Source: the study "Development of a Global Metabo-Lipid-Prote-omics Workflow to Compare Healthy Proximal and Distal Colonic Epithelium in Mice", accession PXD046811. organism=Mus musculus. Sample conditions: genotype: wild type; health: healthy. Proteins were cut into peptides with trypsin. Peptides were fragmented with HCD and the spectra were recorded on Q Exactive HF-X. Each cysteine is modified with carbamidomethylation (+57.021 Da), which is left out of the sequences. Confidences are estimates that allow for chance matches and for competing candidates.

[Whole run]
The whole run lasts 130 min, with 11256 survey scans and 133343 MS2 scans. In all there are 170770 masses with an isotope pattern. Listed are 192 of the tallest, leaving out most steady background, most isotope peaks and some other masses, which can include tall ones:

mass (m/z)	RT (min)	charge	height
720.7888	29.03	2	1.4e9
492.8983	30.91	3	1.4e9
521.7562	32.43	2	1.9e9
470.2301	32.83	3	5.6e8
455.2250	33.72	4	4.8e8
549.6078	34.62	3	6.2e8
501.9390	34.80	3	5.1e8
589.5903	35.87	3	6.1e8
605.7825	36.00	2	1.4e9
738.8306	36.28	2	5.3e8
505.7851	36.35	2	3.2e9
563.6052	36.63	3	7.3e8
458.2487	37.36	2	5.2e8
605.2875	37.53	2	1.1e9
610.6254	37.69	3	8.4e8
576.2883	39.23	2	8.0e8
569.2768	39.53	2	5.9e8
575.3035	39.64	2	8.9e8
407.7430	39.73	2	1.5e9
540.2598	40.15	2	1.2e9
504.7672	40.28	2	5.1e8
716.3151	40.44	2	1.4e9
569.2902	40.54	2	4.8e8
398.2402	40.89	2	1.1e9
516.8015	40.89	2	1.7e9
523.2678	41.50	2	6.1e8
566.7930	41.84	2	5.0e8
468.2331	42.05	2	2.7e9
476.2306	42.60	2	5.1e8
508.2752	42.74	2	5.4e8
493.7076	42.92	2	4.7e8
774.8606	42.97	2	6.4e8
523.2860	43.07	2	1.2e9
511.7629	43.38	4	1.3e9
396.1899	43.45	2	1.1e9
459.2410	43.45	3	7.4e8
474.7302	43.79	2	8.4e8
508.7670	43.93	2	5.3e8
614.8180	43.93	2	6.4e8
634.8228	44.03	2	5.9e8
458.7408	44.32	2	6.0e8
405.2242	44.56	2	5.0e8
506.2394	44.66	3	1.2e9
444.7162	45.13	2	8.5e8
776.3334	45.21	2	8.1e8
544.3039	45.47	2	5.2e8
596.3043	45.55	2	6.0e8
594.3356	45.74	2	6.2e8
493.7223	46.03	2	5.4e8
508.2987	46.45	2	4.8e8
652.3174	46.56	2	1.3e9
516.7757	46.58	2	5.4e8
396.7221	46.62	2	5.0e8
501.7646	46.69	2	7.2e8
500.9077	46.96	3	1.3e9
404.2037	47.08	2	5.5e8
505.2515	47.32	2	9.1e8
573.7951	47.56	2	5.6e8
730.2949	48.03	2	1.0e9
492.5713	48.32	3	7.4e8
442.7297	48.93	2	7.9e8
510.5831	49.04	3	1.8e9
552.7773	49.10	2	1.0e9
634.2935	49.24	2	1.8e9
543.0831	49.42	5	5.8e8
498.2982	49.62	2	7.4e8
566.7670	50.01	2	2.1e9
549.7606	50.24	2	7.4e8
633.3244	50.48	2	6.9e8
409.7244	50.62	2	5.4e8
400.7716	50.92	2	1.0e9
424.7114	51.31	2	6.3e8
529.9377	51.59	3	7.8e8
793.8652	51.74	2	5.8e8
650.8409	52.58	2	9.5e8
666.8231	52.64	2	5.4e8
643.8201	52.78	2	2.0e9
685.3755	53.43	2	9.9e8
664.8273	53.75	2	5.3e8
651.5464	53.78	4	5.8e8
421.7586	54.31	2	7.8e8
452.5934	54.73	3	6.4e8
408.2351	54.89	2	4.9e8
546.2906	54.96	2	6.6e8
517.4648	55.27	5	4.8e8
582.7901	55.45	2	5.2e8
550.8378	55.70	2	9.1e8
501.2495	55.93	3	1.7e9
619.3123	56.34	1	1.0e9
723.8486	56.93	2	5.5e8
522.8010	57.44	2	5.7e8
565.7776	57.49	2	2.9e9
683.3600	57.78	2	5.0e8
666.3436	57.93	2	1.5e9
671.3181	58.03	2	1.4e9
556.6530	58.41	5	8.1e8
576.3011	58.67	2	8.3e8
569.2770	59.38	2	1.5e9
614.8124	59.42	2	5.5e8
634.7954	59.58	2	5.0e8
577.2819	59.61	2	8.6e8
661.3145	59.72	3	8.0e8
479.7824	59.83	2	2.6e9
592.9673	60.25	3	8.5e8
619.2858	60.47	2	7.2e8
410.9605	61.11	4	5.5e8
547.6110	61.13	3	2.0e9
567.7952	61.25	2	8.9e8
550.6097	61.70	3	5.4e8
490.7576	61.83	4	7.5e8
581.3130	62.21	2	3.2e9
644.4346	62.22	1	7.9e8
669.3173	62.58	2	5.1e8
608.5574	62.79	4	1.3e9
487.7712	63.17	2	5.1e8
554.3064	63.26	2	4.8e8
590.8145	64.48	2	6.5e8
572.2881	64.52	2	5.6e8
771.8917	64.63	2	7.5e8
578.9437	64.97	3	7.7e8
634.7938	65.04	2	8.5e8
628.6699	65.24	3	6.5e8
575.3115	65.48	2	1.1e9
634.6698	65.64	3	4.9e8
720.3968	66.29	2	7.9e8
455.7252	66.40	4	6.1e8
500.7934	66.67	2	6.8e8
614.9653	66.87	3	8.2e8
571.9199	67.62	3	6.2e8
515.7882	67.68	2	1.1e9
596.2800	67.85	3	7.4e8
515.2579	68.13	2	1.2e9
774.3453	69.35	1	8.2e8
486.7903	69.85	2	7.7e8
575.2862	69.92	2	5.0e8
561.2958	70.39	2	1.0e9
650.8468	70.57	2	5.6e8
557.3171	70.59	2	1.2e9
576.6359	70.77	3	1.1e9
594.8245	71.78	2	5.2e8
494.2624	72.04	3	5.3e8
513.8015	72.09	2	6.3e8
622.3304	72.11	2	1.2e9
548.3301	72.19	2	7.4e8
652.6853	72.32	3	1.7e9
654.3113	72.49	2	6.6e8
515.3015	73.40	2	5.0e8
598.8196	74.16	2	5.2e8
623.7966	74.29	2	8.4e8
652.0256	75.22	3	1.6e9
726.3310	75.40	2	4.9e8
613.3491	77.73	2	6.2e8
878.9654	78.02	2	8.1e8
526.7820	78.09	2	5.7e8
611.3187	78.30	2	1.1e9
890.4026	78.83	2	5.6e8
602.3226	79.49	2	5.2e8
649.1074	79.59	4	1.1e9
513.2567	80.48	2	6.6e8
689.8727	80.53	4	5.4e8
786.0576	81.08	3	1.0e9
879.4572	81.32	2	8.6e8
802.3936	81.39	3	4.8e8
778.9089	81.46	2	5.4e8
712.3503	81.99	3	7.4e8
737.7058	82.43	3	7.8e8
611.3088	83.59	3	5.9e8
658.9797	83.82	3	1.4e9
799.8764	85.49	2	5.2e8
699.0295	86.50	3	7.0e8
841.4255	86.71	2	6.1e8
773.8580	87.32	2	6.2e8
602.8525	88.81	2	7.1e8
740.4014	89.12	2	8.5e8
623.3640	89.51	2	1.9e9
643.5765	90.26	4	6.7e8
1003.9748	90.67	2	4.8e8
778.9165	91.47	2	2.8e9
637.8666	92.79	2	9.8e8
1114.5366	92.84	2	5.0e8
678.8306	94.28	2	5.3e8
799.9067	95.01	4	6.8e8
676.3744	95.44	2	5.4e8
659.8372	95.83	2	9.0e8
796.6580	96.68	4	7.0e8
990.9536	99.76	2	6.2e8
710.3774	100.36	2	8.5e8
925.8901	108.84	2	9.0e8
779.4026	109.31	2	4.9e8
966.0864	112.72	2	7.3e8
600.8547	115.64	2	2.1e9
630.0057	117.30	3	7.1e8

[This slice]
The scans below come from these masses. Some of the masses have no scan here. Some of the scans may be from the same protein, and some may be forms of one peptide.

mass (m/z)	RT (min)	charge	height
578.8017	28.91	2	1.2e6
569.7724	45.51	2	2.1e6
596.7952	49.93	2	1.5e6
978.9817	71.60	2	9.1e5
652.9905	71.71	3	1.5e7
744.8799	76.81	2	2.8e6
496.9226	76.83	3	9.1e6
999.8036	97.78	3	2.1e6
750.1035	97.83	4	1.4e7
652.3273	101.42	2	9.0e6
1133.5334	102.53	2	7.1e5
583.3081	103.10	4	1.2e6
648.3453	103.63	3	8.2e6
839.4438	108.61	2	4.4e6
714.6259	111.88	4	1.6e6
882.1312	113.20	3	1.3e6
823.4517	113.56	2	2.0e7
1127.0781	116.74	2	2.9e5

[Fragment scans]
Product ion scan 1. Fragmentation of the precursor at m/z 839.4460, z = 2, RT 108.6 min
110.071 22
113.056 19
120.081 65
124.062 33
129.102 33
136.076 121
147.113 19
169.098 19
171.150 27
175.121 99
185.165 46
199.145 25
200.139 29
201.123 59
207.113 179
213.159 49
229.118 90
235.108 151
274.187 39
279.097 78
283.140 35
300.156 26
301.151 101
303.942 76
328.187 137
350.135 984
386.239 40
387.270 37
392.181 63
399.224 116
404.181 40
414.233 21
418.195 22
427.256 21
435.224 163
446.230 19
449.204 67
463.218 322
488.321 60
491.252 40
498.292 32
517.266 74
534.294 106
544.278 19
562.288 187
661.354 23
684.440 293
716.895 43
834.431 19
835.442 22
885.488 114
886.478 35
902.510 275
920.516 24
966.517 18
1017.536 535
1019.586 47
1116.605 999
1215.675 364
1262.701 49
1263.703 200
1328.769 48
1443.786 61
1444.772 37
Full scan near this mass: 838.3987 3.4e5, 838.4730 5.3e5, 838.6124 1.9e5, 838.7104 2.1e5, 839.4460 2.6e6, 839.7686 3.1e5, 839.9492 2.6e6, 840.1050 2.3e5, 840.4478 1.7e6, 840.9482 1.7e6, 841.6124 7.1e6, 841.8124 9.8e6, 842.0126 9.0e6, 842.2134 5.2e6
Fragment annotation: 175.121 = y(1), 274.187 = y(2), 387.270 = y(3), 488.321 = y(4), 684.440 = y(6), 902.510 = y(7), 1017.536 = y(8), 1116.605 = y(9), 1215.675 = y(10), 1328.769 = y(11), 1443.786 = y(12), 235.108 = b(2), 350.135 = b(3), 463.218 = b(4), 562.288 = b(5), 661.354 = b(6), 885.488 = y(7)-NH3, 544.278 = b(5)-H2O, 207.113 = a(2), 435.224 = a(4), 534.294 = a(5), 171.150 = int. VV-CO, 185.165 = int. LV-CO, 199.145 = int. VV, 201.123 = int. VT, 213.159 = int. LV, 229.118 = int. DL, 279.097 = int. YD, 328.187 = int. DLV, 392.181 = int. YDL, 427.256 = int. DLVV, 491.252 = int. YDLV, 136.076 = immonium Y
Potential peptides:
#1 AYDLVVDW[+31.9898]PVTLVR, probability 90%

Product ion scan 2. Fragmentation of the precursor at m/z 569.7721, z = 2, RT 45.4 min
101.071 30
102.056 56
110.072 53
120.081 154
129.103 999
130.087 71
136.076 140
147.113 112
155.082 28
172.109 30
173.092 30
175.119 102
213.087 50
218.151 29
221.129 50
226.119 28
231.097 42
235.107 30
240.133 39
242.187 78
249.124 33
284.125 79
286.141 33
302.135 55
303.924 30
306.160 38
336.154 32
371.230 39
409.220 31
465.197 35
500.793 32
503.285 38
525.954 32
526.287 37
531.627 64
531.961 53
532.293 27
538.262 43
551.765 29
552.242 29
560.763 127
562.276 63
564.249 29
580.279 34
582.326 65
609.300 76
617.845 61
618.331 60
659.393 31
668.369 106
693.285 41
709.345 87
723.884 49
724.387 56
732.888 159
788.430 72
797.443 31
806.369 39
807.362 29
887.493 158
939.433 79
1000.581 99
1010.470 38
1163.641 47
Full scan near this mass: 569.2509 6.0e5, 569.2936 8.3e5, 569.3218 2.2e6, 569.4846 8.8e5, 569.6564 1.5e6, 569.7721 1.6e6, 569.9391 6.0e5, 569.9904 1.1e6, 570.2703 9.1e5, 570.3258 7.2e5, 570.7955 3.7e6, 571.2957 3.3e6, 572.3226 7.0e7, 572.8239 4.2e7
Fragment annotation: 175.119 = y(1), 562.276 = y(4), 709.345 = y(5), 939.433 = y(7), 1010.470 = y(8), 284.125 = b(3)-NH3, 101.071 = a(1), 172.109 = a(2), 560.763 = prec-H2O(2+), 102.056 = immonium E, 120.081 = immonium F
Potential peptides:
#1 QATEFCVQR, probability 99%
Likely co-fragmented peptide: LKETAYIVERPSTAK, charge 3, m/z 569.32; its peaks: 147.113 = y(1), 218.151 = y(2), 242.187 = b(2), 371.230 = b(3), 503.285 = y(5), 788.430 = y(7), 887.493 = y(8), 1000.581 = y(9), 1163.641 = y(10)

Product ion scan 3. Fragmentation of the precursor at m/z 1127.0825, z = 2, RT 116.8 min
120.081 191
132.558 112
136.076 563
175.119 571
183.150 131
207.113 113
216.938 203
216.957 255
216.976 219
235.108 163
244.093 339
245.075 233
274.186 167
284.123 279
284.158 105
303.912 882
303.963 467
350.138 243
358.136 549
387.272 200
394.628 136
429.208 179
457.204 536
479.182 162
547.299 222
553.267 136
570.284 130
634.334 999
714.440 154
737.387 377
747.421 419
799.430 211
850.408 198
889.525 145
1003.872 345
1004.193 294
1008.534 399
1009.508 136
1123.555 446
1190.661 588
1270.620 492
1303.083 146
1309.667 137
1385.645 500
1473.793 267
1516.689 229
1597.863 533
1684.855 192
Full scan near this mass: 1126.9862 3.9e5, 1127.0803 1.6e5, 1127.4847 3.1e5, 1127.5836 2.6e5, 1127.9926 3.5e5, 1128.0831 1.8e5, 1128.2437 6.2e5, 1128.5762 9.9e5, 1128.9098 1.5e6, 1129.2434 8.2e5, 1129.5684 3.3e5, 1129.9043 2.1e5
Fragment annotation: no ion series assigned
Potential peptides: no peptide assigned
Part of the spectrum fits: YADESGNMDFDNFISCLVR, charge 2, m/z 1126.98; its peaks: 175.119 = y(1), 235.108 = b(2), 274.186 = y(2), 350.138 = b(3), 387.272 = y(3), 547.299 = y(4), 634.334 = y(5), 747.421 = y(6), 1008.534 = y(8), 1123.555 = y(9), 1270.620 = y(10), 1385.645 = y(11), 1516.689 = y(12)

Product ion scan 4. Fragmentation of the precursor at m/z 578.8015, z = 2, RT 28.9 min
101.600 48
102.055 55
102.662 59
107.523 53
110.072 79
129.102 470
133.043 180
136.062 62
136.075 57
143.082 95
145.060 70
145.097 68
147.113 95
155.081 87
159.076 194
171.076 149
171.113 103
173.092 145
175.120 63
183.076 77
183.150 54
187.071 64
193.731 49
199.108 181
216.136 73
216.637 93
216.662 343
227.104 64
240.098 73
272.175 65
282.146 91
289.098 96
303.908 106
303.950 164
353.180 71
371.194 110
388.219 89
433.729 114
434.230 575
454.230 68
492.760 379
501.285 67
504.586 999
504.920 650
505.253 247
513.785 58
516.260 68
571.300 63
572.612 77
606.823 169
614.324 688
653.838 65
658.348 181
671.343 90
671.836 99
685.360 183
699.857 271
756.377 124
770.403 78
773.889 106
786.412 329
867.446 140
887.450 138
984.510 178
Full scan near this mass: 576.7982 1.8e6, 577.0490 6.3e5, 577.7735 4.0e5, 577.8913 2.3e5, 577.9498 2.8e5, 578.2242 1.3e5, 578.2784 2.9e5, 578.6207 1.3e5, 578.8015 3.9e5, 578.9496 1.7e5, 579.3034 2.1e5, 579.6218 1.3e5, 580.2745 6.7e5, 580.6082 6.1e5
Fragment annotation: 175.120 = y(1), 272.175 = y(2), 614.324 = y(6), 685.360 = y(7), 786.412 = y(8), 887.450 = y(9), 984.510 = y(10), 492.760 = y(10)(2+), 173.092 = b(2), 371.194 = b(4), 155.081 = b(2)-H2O, 353.180 = b(4)-H2O, 454.230 = b(5)-H2O, 145.097 = a(2)
Potential peptides:
#1 ATPTTAPGTSPR, probability 99%

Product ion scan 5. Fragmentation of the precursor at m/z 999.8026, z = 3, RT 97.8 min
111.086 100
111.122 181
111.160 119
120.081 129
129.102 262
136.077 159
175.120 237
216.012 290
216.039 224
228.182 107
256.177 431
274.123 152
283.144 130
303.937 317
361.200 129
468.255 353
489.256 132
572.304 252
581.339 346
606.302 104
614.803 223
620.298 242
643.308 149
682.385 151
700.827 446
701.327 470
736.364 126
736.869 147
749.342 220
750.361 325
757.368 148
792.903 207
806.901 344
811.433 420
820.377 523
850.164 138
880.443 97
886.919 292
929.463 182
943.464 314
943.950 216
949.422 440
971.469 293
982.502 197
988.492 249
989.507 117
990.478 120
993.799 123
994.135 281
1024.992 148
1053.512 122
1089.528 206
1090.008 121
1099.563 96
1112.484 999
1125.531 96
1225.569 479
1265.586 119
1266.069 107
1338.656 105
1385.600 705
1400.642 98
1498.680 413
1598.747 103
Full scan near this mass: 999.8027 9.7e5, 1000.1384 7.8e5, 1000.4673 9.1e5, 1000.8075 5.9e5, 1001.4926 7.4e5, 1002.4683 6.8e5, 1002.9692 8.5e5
Fragment annotation: 175.120 = y(1), 361.200 = y(2), 489.256 = y(3), 620.298 = y(4), 749.342 = y(5), 820.377 = y(6), 949.422 = y(7), 1112.484 = y(8), 1225.569 = y(9), 1385.600 = y(10), 1498.680 = y(11), 1265.586 = y(20)(2+), 256.177 = b(2), 468.255 = b(4), 581.339 = b(5), 682.385 = b(6), 811.433 = b(7), 971.469 = b(8), 1099.563 = b(9), 614.803 = b(10)(2+), 643.308 = b(11)(2+), 1400.642 = b(12), 700.827 = b(12)(2+), 750.361 = b(13)(2+), 806.901 = b(14)(2+), 886.919 = b(15)(2+), 943.464 = b(16)(2+), 1024.992 = b(17)(2+), 1089.528 = b(18)(2+), 120.081 = b(2)-NH3(2+), 228.182 = a(2), 993.799 = prec-H2O(3+), 994.135 = prec-NH3(3+), 274.123 = int. LC, 136.077 = immonium Y, 701.327 = b(12)(2+)+i
Potential peptides:
#1 RVPDITECKEGDVLCIYEAEMQWR, probability 99%

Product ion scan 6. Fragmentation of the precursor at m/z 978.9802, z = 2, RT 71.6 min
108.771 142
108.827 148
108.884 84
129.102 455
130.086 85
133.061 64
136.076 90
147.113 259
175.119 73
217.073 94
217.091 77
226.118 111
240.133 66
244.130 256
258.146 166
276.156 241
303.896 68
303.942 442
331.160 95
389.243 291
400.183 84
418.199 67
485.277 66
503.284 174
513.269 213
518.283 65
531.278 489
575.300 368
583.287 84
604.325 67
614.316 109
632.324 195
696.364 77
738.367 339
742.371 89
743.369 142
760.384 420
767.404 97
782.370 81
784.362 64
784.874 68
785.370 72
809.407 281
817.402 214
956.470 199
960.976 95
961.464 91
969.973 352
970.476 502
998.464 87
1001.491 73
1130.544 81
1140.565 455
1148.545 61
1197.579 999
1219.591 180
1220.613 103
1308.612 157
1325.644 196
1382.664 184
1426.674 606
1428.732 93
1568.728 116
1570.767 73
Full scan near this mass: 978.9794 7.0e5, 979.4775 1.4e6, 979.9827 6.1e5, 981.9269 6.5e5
Fragment annotation: 147.113 = y(1), 276.156 = y(2), 389.243 = y(3), 518.283 = y(4), 575.300 = y(5), 738.367 = y(6), 809.407 = y(7), 956.470 = y(8), 1140.565 = y(10), 1197.579 = y(11), 1325.644 = y(12), 1426.674 = y(13), 244.130 = b(2), 331.160 = b(3), 418.199 = b(4), 531.278 = b(5), 632.324 = b(6), 760.384 = b(7), 817.402 = b(8), 1001.491 = b(10), 1148.545 = b(11), 1219.591 = b(12), 1382.664 = b(13), 1568.728 = b(15), 784.874 = b(15)(2+), 129.102 = y(1)-H2O, 130.086 = y(1)-NH3, 258.146 = y(2)-H2O, 1308.612 = y(12)-NH3, 226.118 = b(2)-H2O, 400.183 = b(4)-H2O, 513.269 = b(5)-H2O, 614.316 = b(6)-H2O, 742.371 = b(7)-H2O, 743.369 = b(7)-NH3, 1130.544 = b(11)-H2O, 503.284 = a(5), 969.973 = prec-H2O(2+), 970.476 = prec-NH3(2+), 136.076 = immonium Y, 785.370 = b(15)(2+)+i
Potential peptides:
#1 KDSSITQGPSFAYGELEK, probability 99%

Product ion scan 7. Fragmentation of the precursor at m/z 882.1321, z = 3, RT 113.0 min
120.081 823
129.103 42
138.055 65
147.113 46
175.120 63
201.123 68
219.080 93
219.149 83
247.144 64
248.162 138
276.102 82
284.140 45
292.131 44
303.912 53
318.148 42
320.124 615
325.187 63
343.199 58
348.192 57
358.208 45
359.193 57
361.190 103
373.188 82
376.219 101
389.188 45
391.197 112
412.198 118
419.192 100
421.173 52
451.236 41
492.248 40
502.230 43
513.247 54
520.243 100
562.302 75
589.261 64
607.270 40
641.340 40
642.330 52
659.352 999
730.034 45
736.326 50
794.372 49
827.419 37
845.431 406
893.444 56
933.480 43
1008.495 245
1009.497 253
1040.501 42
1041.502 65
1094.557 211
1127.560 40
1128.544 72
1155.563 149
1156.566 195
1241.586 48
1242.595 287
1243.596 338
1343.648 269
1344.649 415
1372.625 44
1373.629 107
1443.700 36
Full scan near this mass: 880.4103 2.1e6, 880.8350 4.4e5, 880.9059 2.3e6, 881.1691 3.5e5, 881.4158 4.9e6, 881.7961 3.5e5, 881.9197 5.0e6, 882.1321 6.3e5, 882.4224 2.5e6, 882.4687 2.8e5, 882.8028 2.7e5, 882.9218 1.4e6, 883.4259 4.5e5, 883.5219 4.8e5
Fragment annotation: 175.120 = y(1), 1344.649 = y(10), 1094.557 = y(19)(2+), 343.199 = b(4), 325.187 = b(4)-H2O, 120.081 = immonium F
Potential peptides:
#1 ALSALPPEPGGVPLHSPWTFWLDR selected as M+1, probability 55%

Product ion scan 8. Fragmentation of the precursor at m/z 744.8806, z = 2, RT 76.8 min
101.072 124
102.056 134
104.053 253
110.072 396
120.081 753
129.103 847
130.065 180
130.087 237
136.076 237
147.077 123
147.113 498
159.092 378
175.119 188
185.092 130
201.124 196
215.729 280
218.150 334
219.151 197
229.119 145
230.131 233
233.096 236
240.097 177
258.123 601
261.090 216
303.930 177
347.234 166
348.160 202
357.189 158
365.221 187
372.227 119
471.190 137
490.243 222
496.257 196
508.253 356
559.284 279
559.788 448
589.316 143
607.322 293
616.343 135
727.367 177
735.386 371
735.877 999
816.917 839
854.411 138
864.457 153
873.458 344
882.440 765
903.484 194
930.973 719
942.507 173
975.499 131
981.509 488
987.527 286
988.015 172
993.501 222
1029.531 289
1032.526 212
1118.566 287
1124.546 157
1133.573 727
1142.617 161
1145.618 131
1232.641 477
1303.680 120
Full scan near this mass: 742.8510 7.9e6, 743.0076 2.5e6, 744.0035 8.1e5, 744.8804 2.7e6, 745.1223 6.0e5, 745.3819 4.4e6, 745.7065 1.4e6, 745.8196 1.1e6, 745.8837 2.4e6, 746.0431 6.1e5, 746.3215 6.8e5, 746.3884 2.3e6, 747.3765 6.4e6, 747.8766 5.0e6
Fragment annotation: 147.113 = y(1), 218.150 = y(2), 365.221 = y(3), 496.257 = y(4), 882.440 = y(8), 981.509 = y(9), 1118.566 = y(10), 559.788 = y(10)(2+), 508.253 = b(4), 607.322 = b(5), 864.457 = b(8), 993.501 = b(9), 1124.546 = b(10), 129.103 = y(1)-H2O, 130.087 = y(1)-NH3, 201.124 = y(2)-NH3, 240.097 = b(2)-H2O, 490.243 = b(4)-H2O, 589.316 = b(5)-H2O, 975.499 = b(9)-H2O, 102.056 = a(1), 735.877 = prec-H2O(2+), 229.119 = int. VE, 233.096 = int. EM-CO, 261.090 = int. EM, 101.072 = immonium Q, 104.053 = immonium M, 110.072 = immonium H, 120.081 = immonium F
Potential peptides:
#1 EQLHVSAVEMFAK, probability 99%
Likely co-fragmented peptide: WAVTEEEQGISLK, charge 2, m/z 745.38; its peaks: 258.123 = b(2), 903.484 = y(8), 1032.526 = y(9), 1133.573 = y(10), 1232.641 = y(11), 1303.680 = y(12)

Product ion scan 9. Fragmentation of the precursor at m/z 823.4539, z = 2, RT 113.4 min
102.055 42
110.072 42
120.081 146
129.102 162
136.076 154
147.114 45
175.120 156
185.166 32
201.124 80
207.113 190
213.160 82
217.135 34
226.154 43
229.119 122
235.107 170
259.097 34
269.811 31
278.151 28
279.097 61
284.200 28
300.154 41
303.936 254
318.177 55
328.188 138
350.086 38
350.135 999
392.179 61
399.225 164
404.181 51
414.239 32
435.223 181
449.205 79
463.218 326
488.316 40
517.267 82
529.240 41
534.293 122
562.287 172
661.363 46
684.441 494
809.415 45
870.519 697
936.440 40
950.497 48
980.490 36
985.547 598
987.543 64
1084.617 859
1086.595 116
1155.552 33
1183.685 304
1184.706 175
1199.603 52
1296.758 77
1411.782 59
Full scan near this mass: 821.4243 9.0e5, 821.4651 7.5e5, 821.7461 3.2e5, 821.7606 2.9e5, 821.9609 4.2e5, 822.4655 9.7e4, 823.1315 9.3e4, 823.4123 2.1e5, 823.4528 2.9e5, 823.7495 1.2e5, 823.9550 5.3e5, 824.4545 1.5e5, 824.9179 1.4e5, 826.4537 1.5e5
Compared with scan 1, this peptide measures about 31.98 Da lighter. Shared peaks include scan 1's b(2), b(3), b(4), b(5), b(6), y(1), y(4) and y(6). Moved by the same mass: that scan's y(7) to 870.519, y(8) to 985.547, y(9) to 1084.617, y(10) to 1183.685, y(11) to 1296.758.
Fragment annotation: 175.120 = y(1), 488.316 = y(4), 684.441 = y(6), 870.519 = y(7), 985.547 = y(8), 1084.617 = y(9), 1183.685 = y(10), 1296.758 = y(11), 1411.782 = y(12), 235.107 = b(2), 350.135 = b(3), 463.218 = b(4), 562.287 = b(5), 661.363 = b(6), 534.293 = y(9)-NH3(2+), 207.113 = a(2), 435.223 = a(4), 185.166 = int. LV-CO, 201.124 = int. VT, 213.160 = int. LV, 229.119 = int. DL, 279.097 = int. YD, 328.188 = int. DLV, 392.179 = int. YDL, 136.076 = immonium Y
Potential peptides:
#1 AYDLVVDWPVTLVR, probability 99%

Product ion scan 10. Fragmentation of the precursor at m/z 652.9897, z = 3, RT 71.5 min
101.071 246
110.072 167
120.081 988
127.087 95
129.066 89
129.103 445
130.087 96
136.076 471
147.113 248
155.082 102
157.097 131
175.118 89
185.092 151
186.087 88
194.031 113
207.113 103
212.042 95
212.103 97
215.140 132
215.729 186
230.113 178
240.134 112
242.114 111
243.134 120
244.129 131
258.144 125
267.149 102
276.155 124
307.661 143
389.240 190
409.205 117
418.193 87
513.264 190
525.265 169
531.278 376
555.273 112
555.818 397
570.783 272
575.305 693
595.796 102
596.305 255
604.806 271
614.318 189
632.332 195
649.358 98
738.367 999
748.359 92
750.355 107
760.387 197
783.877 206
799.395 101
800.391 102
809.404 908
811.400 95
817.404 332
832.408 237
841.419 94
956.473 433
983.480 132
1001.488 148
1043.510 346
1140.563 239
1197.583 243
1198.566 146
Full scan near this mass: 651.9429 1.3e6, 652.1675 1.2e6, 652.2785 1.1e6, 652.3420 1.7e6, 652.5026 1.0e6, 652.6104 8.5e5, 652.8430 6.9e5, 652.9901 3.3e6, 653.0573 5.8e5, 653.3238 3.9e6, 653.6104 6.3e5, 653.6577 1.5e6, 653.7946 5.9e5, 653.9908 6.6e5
The same neutral mass as scan 6, in a different charge state and at about the same time. Shared peaks include that scan's y(2), y(3), y(5), y(6), y(7), y(8), y(10) and y(11).
Fragment annotation: 147.113 = y(1), 276.155 = y(2), 389.240 = y(3), 575.305 = y(5), 738.367 = y(6), 809.404 = y(7), 956.473 = y(8), 1043.510 = y(9), 1140.563 = y(10), 570.783 = y(10)(2+), 1197.583 = y(11), 244.129 = b(2), 418.193 = b(4), 531.278 = b(5), 632.332 = b(6), 760.387 = b(7), 817.404 = b(8), 409.205 = b(8)(2+), 1001.488 = b(10), 129.103 = y(1)-H2O, 130.087 = y(1)-NH3, 258.144 = y(2)-H2O, 513.264 = b(5)-H2O, 614.318 = b(6)-H2O, 307.661 = b(6)-H2O(2+), 799.395 = b(8)-H2O, 983.480 = b(10)-H2O, 832.408 = b(16)-H2O(2+), 127.087 = int. GP-CO, 155.082 = int. GP, 157.097 = int. PS-CO, 185.092 = int. PS, 186.087 = int. QG, 212.103 = int. TQ-H2O, 215.140 = int. IT, 230.113 = int. TQ, 242.114 = int. GPS, 243.134 = int. EL, 101.071 = immonium Q, 120.081 = immonium F, 136.076 = immonium Y
Potential peptides:
#1 KDSSITQGPSFAYGELEK, probability 99%

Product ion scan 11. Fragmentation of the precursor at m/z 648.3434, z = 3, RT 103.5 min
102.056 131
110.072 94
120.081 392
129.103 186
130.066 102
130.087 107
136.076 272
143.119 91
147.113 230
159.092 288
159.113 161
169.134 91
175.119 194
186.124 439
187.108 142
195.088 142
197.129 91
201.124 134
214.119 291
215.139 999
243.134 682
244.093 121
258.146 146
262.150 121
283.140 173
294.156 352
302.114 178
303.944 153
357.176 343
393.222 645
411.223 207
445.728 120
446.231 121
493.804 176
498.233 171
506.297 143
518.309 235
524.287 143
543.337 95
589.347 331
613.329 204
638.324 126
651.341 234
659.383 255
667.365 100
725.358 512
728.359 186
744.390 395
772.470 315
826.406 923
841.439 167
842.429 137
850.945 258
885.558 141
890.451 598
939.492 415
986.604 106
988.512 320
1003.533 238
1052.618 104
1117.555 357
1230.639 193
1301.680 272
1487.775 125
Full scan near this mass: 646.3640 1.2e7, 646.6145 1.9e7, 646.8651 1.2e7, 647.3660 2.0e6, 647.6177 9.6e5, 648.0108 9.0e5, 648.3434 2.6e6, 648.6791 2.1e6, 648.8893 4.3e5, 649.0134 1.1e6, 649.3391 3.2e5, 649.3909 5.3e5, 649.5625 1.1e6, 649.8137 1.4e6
Fragment annotation: 147.113 = y(1), 613.329 = y(5), 728.359 = y(6), 841.439 = y(7), 988.512 = y(8), 1117.555 = y(9), 1230.639 = y(10), 1301.680 = y(11), 651.341 = y(11)(2+), 1487.775 = y(13), 744.390 = y(13)(2+), 850.945 = y(15)(2+), 243.134 = b(2), 357.176 = b(3), 129.103 = y(1)-H2O, 130.087 = y(1)-NH3, 890.451 = b(16)-NH3(2+), 215.139 = a(2), 258.146 = int. SVA, 102.056 = immonium E, 110.072 = immonium H, 120.081 = immonium F
Potential peptides:
#1 LENVSVALEFLDHESIK, probability 99%

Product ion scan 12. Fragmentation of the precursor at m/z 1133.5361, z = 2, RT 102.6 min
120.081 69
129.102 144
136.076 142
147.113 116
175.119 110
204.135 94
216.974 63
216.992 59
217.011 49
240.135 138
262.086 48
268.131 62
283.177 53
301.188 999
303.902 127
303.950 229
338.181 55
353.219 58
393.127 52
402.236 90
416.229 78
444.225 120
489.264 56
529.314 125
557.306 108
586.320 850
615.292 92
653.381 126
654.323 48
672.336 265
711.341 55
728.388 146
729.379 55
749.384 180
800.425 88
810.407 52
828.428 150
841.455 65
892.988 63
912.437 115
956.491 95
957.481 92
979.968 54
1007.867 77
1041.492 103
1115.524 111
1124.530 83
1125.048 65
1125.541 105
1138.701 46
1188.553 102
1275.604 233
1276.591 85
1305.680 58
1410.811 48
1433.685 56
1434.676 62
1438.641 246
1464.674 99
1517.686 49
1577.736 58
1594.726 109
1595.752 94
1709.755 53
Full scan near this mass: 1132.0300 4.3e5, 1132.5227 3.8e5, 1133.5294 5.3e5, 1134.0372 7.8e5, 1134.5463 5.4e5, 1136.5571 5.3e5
Fragment annotation: 147.113 = y(1), 204.135 = y(2), 301.188 = y(3), 402.236 = y(4), 489.264 = y(5), 586.320 = y(6), 749.384 = y(7), 912.437 = y(8), 1041.492 = y(9), 1188.553 = y(10), 1275.604 = y(11), 1438.641 = y(12), 1594.726 = y(14), 1709.755 = y(15), 240.135 = b(2), 444.225 = b(4), 557.306 = b(5), 672.336 = b(6), 828.428 = b(8), 1517.686 = b(13), 129.102 = y(1)-H2O, 283.177 = y(3)-H2O, 1577.736 = y(14)-NH3, 654.323 = b(6)-H2O, 711.341 = b(7)-H2O, 810.407 = b(8)-H2O, 416.229 = a(4), 529.314 = a(5), 1124.530 = prec-H2O(2+), 120.081 = immonium F, 136.076 = immonium Y
Potential peptides:
#1 [-17.0265]-QKGFLDGVYSFEYYPSTPGK, probability 99%

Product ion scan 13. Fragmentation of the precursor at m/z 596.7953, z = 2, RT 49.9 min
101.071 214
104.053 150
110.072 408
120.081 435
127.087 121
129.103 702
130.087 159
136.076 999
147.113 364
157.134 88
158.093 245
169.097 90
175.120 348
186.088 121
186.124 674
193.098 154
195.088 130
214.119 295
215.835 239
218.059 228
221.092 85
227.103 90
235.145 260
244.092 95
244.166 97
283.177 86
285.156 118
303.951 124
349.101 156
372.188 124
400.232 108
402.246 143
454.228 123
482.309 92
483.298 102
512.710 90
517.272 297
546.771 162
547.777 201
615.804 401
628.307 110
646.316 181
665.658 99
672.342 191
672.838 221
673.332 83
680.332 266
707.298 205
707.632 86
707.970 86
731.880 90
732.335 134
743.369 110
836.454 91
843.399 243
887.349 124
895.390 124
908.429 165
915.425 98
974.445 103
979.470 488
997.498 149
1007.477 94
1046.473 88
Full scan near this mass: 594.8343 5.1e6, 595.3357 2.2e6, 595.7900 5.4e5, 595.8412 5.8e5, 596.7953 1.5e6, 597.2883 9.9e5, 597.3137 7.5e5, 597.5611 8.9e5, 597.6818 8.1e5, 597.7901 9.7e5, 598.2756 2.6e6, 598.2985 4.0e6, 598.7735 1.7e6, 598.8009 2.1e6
Fragment annotation: 147.113 = y(1), 680.332 = y(5), 908.429 = y(7), 979.470 = y(8), 214.119 = b(2), 285.156 = b(3), 915.425 = b(8), 1046.473 = b(9), 129.103 = y(1)-H2O, 130.087 = y(1)-NH3, 186.124 = a(2), 104.053 = immonium M
Potential peptides:
#1 NVALDRDMMK, probability 99%

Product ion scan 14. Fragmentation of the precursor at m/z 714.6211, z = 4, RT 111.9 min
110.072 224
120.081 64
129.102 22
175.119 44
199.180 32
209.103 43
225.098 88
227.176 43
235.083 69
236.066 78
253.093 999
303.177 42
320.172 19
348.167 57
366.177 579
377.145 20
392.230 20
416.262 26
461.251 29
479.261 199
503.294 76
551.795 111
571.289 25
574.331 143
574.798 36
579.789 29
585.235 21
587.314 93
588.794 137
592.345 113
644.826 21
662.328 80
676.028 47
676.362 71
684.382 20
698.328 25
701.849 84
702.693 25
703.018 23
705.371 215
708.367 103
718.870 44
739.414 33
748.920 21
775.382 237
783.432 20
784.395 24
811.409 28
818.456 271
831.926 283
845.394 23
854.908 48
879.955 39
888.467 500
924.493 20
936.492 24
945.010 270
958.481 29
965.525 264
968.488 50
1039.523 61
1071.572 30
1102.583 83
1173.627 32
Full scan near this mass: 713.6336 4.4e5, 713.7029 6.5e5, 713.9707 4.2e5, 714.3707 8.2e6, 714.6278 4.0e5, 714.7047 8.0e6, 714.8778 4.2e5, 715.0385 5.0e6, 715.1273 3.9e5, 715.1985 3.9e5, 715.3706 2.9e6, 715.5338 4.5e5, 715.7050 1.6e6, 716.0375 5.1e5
Fragment annotation: 175.119 = y(1), 253.093 = b(2), 366.177 = b(3), 479.261 = b(4), 592.345 = b(5), 739.414 = b(6), 968.488 = b(8), 1039.523 = b(9), 588.794 = b(10)(2+), 662.328 = b(11)(2+), 718.870 = b(12)(2+), 784.395 = b(13)(2+), 708.367 = b(19)(3+), 235.083 = b(2)-H2O, 348.167 = b(3)-H2O, 461.251 = b(4)-H2O, 574.331 = b(5)-H2O, 579.789 = b(10)-H2O(2+), 775.382 = b(13)-H2O(2+), 854.908 = b(15)-NH3(2+), 225.098 = a(2), 199.180 = int. IL-CO, 209.103 = int. AH, 227.176 = int. IL, 377.145 = int. FND, 110.072 = immonium H, 120.081 = immonium F
Potential peptides:
#1 DHILLFNDAHFLMASLGARDLQTTR, probability 99%

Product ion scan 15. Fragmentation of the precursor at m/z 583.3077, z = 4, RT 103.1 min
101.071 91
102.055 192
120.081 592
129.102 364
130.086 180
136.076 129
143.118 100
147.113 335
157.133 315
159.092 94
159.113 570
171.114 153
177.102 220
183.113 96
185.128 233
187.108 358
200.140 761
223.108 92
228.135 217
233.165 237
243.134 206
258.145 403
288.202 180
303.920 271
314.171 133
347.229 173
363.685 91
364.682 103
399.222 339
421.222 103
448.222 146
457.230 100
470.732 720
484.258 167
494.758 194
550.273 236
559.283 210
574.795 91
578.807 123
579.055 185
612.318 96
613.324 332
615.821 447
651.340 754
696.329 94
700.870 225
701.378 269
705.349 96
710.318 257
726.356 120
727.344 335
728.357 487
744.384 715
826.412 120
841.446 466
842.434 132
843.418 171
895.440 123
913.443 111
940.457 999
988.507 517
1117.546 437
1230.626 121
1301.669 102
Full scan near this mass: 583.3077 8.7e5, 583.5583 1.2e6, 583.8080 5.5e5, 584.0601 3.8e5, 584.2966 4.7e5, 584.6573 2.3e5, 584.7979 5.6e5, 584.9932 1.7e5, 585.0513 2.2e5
Against scan 11, this peptide measures about 387.19 Da heavier. The peaks in common include that scan's y(5), y(6), y(7), y(8), y(9), y(10), y(11) and y(11)(2+). Shifted by that mass: that scan's b(3) to 744.384 (b(6) here).
Fragment annotation: 147.113 = y(1), 347.229 = y(3), 613.324 = y(5), 728.357 = y(6), 364.682 = y(6)(2+), 841.446 = y(7), 421.222 = y(7)(2+), 988.507 = y(8), 494.758 = y(8)(2+), 1117.546 = y(9), 559.283 = y(9)(2+), 1230.626 = y(10), 615.821 = y(10)(2+), 1301.669 = y(11), 651.340 = y(11)(2+), 700.870 = y(12)(2+), 744.384 = b(6), 129.102 = y(1)-H2O, 130.086 = y(1)-NH3, 550.273 = y(9)-H2O(2+), 842.434 = y(15)-NH3(2+), 484.258 = b(4)-NH3, 612.318 = b(5)-H2O, 726.356 = b(6)-H2O, 727.344 = b(6)-NH3, 363.685 = b(6)-H2O(2+), 826.412 = b(7)-NH3, 913.443 = b(8)-NH3, 457.230 = b(8)-NH3(2+), 101.071 = a(1), 578.807 = prec-H2O(4+), 579.055 = prec-NH3(4+), 143.118 = int. VA-CO, 157.133 = int. AL-CO, 159.113 = int. VS-CO, 171.114 = int. VA, 185.128 = int. AL, 187.108 = int. VS, 243.134 = int. LE, 258.145 = int. SVA, 314.171 = int. ALE, 102.055 = immonium E, 120.081 = immonium F, 701.378 = y(12)(2+)+i
Potential peptides:
#1 QMKLENVSVALEFLDHESIK, probability 99%

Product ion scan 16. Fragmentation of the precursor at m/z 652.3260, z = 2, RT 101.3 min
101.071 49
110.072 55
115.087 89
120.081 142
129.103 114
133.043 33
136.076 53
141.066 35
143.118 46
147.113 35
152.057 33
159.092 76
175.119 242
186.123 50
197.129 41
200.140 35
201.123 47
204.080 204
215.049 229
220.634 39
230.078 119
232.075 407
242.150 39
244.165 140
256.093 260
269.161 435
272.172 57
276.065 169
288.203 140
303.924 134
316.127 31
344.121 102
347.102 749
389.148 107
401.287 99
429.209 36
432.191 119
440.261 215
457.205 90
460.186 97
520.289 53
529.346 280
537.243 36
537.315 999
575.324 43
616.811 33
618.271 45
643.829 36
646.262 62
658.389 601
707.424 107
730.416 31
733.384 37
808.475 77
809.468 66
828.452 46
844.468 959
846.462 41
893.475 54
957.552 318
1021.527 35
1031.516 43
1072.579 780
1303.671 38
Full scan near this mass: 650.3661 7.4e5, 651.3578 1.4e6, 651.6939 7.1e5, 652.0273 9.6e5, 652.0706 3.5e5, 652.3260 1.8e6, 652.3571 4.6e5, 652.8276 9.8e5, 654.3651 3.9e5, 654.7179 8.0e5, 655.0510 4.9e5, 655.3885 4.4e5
Fragment annotation: 175.119 = y(1), 288.203 = y(2), 401.287 = y(3), 529.346 = y(4), 658.389 = y(5), 844.468 = y(6), 957.552 = y(7), 1072.579 = y(8), 616.811 = y(9)(2+), 232.075 = b(2), 347.102 = b(3), 460.186 = b(4), 646.262 = b(5), 204.080 = a(2), 432.191 = a(4), 618.271 = a(5), 242.150 = int. QI, 276.065 = int. CD, 316.127 = int. WE, 389.148 = int. CDL, 101.071 = immonium Q, 133.043 = immonium C(cam), 159.092 = immonium W
Potential peptides:
#1 ACDLWEQILR, probability 99%

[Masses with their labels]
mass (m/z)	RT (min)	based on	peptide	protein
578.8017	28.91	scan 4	ATPTTAPGTSPR	Agap3
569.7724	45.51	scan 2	QATEFCVQR	Lipe
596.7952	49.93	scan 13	NVALDRDMMK	Ncbp3
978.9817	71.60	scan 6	KDSSITQGPSFAYGELEK	Myh11
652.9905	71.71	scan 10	KDSSITQGPSFAYGELEK	Myh11
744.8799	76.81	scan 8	EQLHVSAVEMFAK	Ttc38
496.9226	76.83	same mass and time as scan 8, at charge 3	EQLHVSAVEMFAK	Ttc38
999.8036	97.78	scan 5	RVPDITECKEGDVLCIYEAEMQWR	Ndufb10
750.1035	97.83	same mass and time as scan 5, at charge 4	RVPDITECKEGDVLCIYEAEMQWR	Ndufb10
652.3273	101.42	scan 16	ACDLWEQILR	Ttc38
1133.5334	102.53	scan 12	[-17.0265]-QKGFLDGVYSFEYYPSTPGK	Flnb
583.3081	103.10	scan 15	QMKLENVSVALEFLDHESIK	Flnb
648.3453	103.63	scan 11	LENVSVALEFLDHESIK	Flnb
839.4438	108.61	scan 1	AYDLVVDW[+31.9898]PVTLVR	Ndufb10
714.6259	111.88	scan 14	DHILLFNDAHFLMASLGARDLQTTR	Ttc38
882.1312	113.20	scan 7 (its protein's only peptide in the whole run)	ALSALPPEPGGVPLHSPWTFWLDR selected as M+1 (uncertain)	Eif4e3, if the peptide is right (rests on one peptide)
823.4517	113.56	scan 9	AYDLVVDWPVTLVR	Ndufb10
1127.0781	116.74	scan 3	unknown	-

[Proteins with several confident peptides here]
- Scans 1, 5 and 9: 2 peptides of NADH dehydrogenase [ubiquinone] 1 beta subcomplex subunit 10 (Ndufb10, Q9DCS9). These scans cover residues 36-49 and 70-93 of its 176 residues.
- Scans 8, 14 and 16: 3 peptides of Tetratricopeptide repeat protein 38 (Ttc38, A3KMP2). These scans cover residues 105-117, 123-132 and 322-346 of its 465 residues.
- Scans 11, 12 and 15: 3 peptides of Filamin-B (Flnb, Q80X90). These scans cover residues 74-93 and 503-522 of its 2602 residues.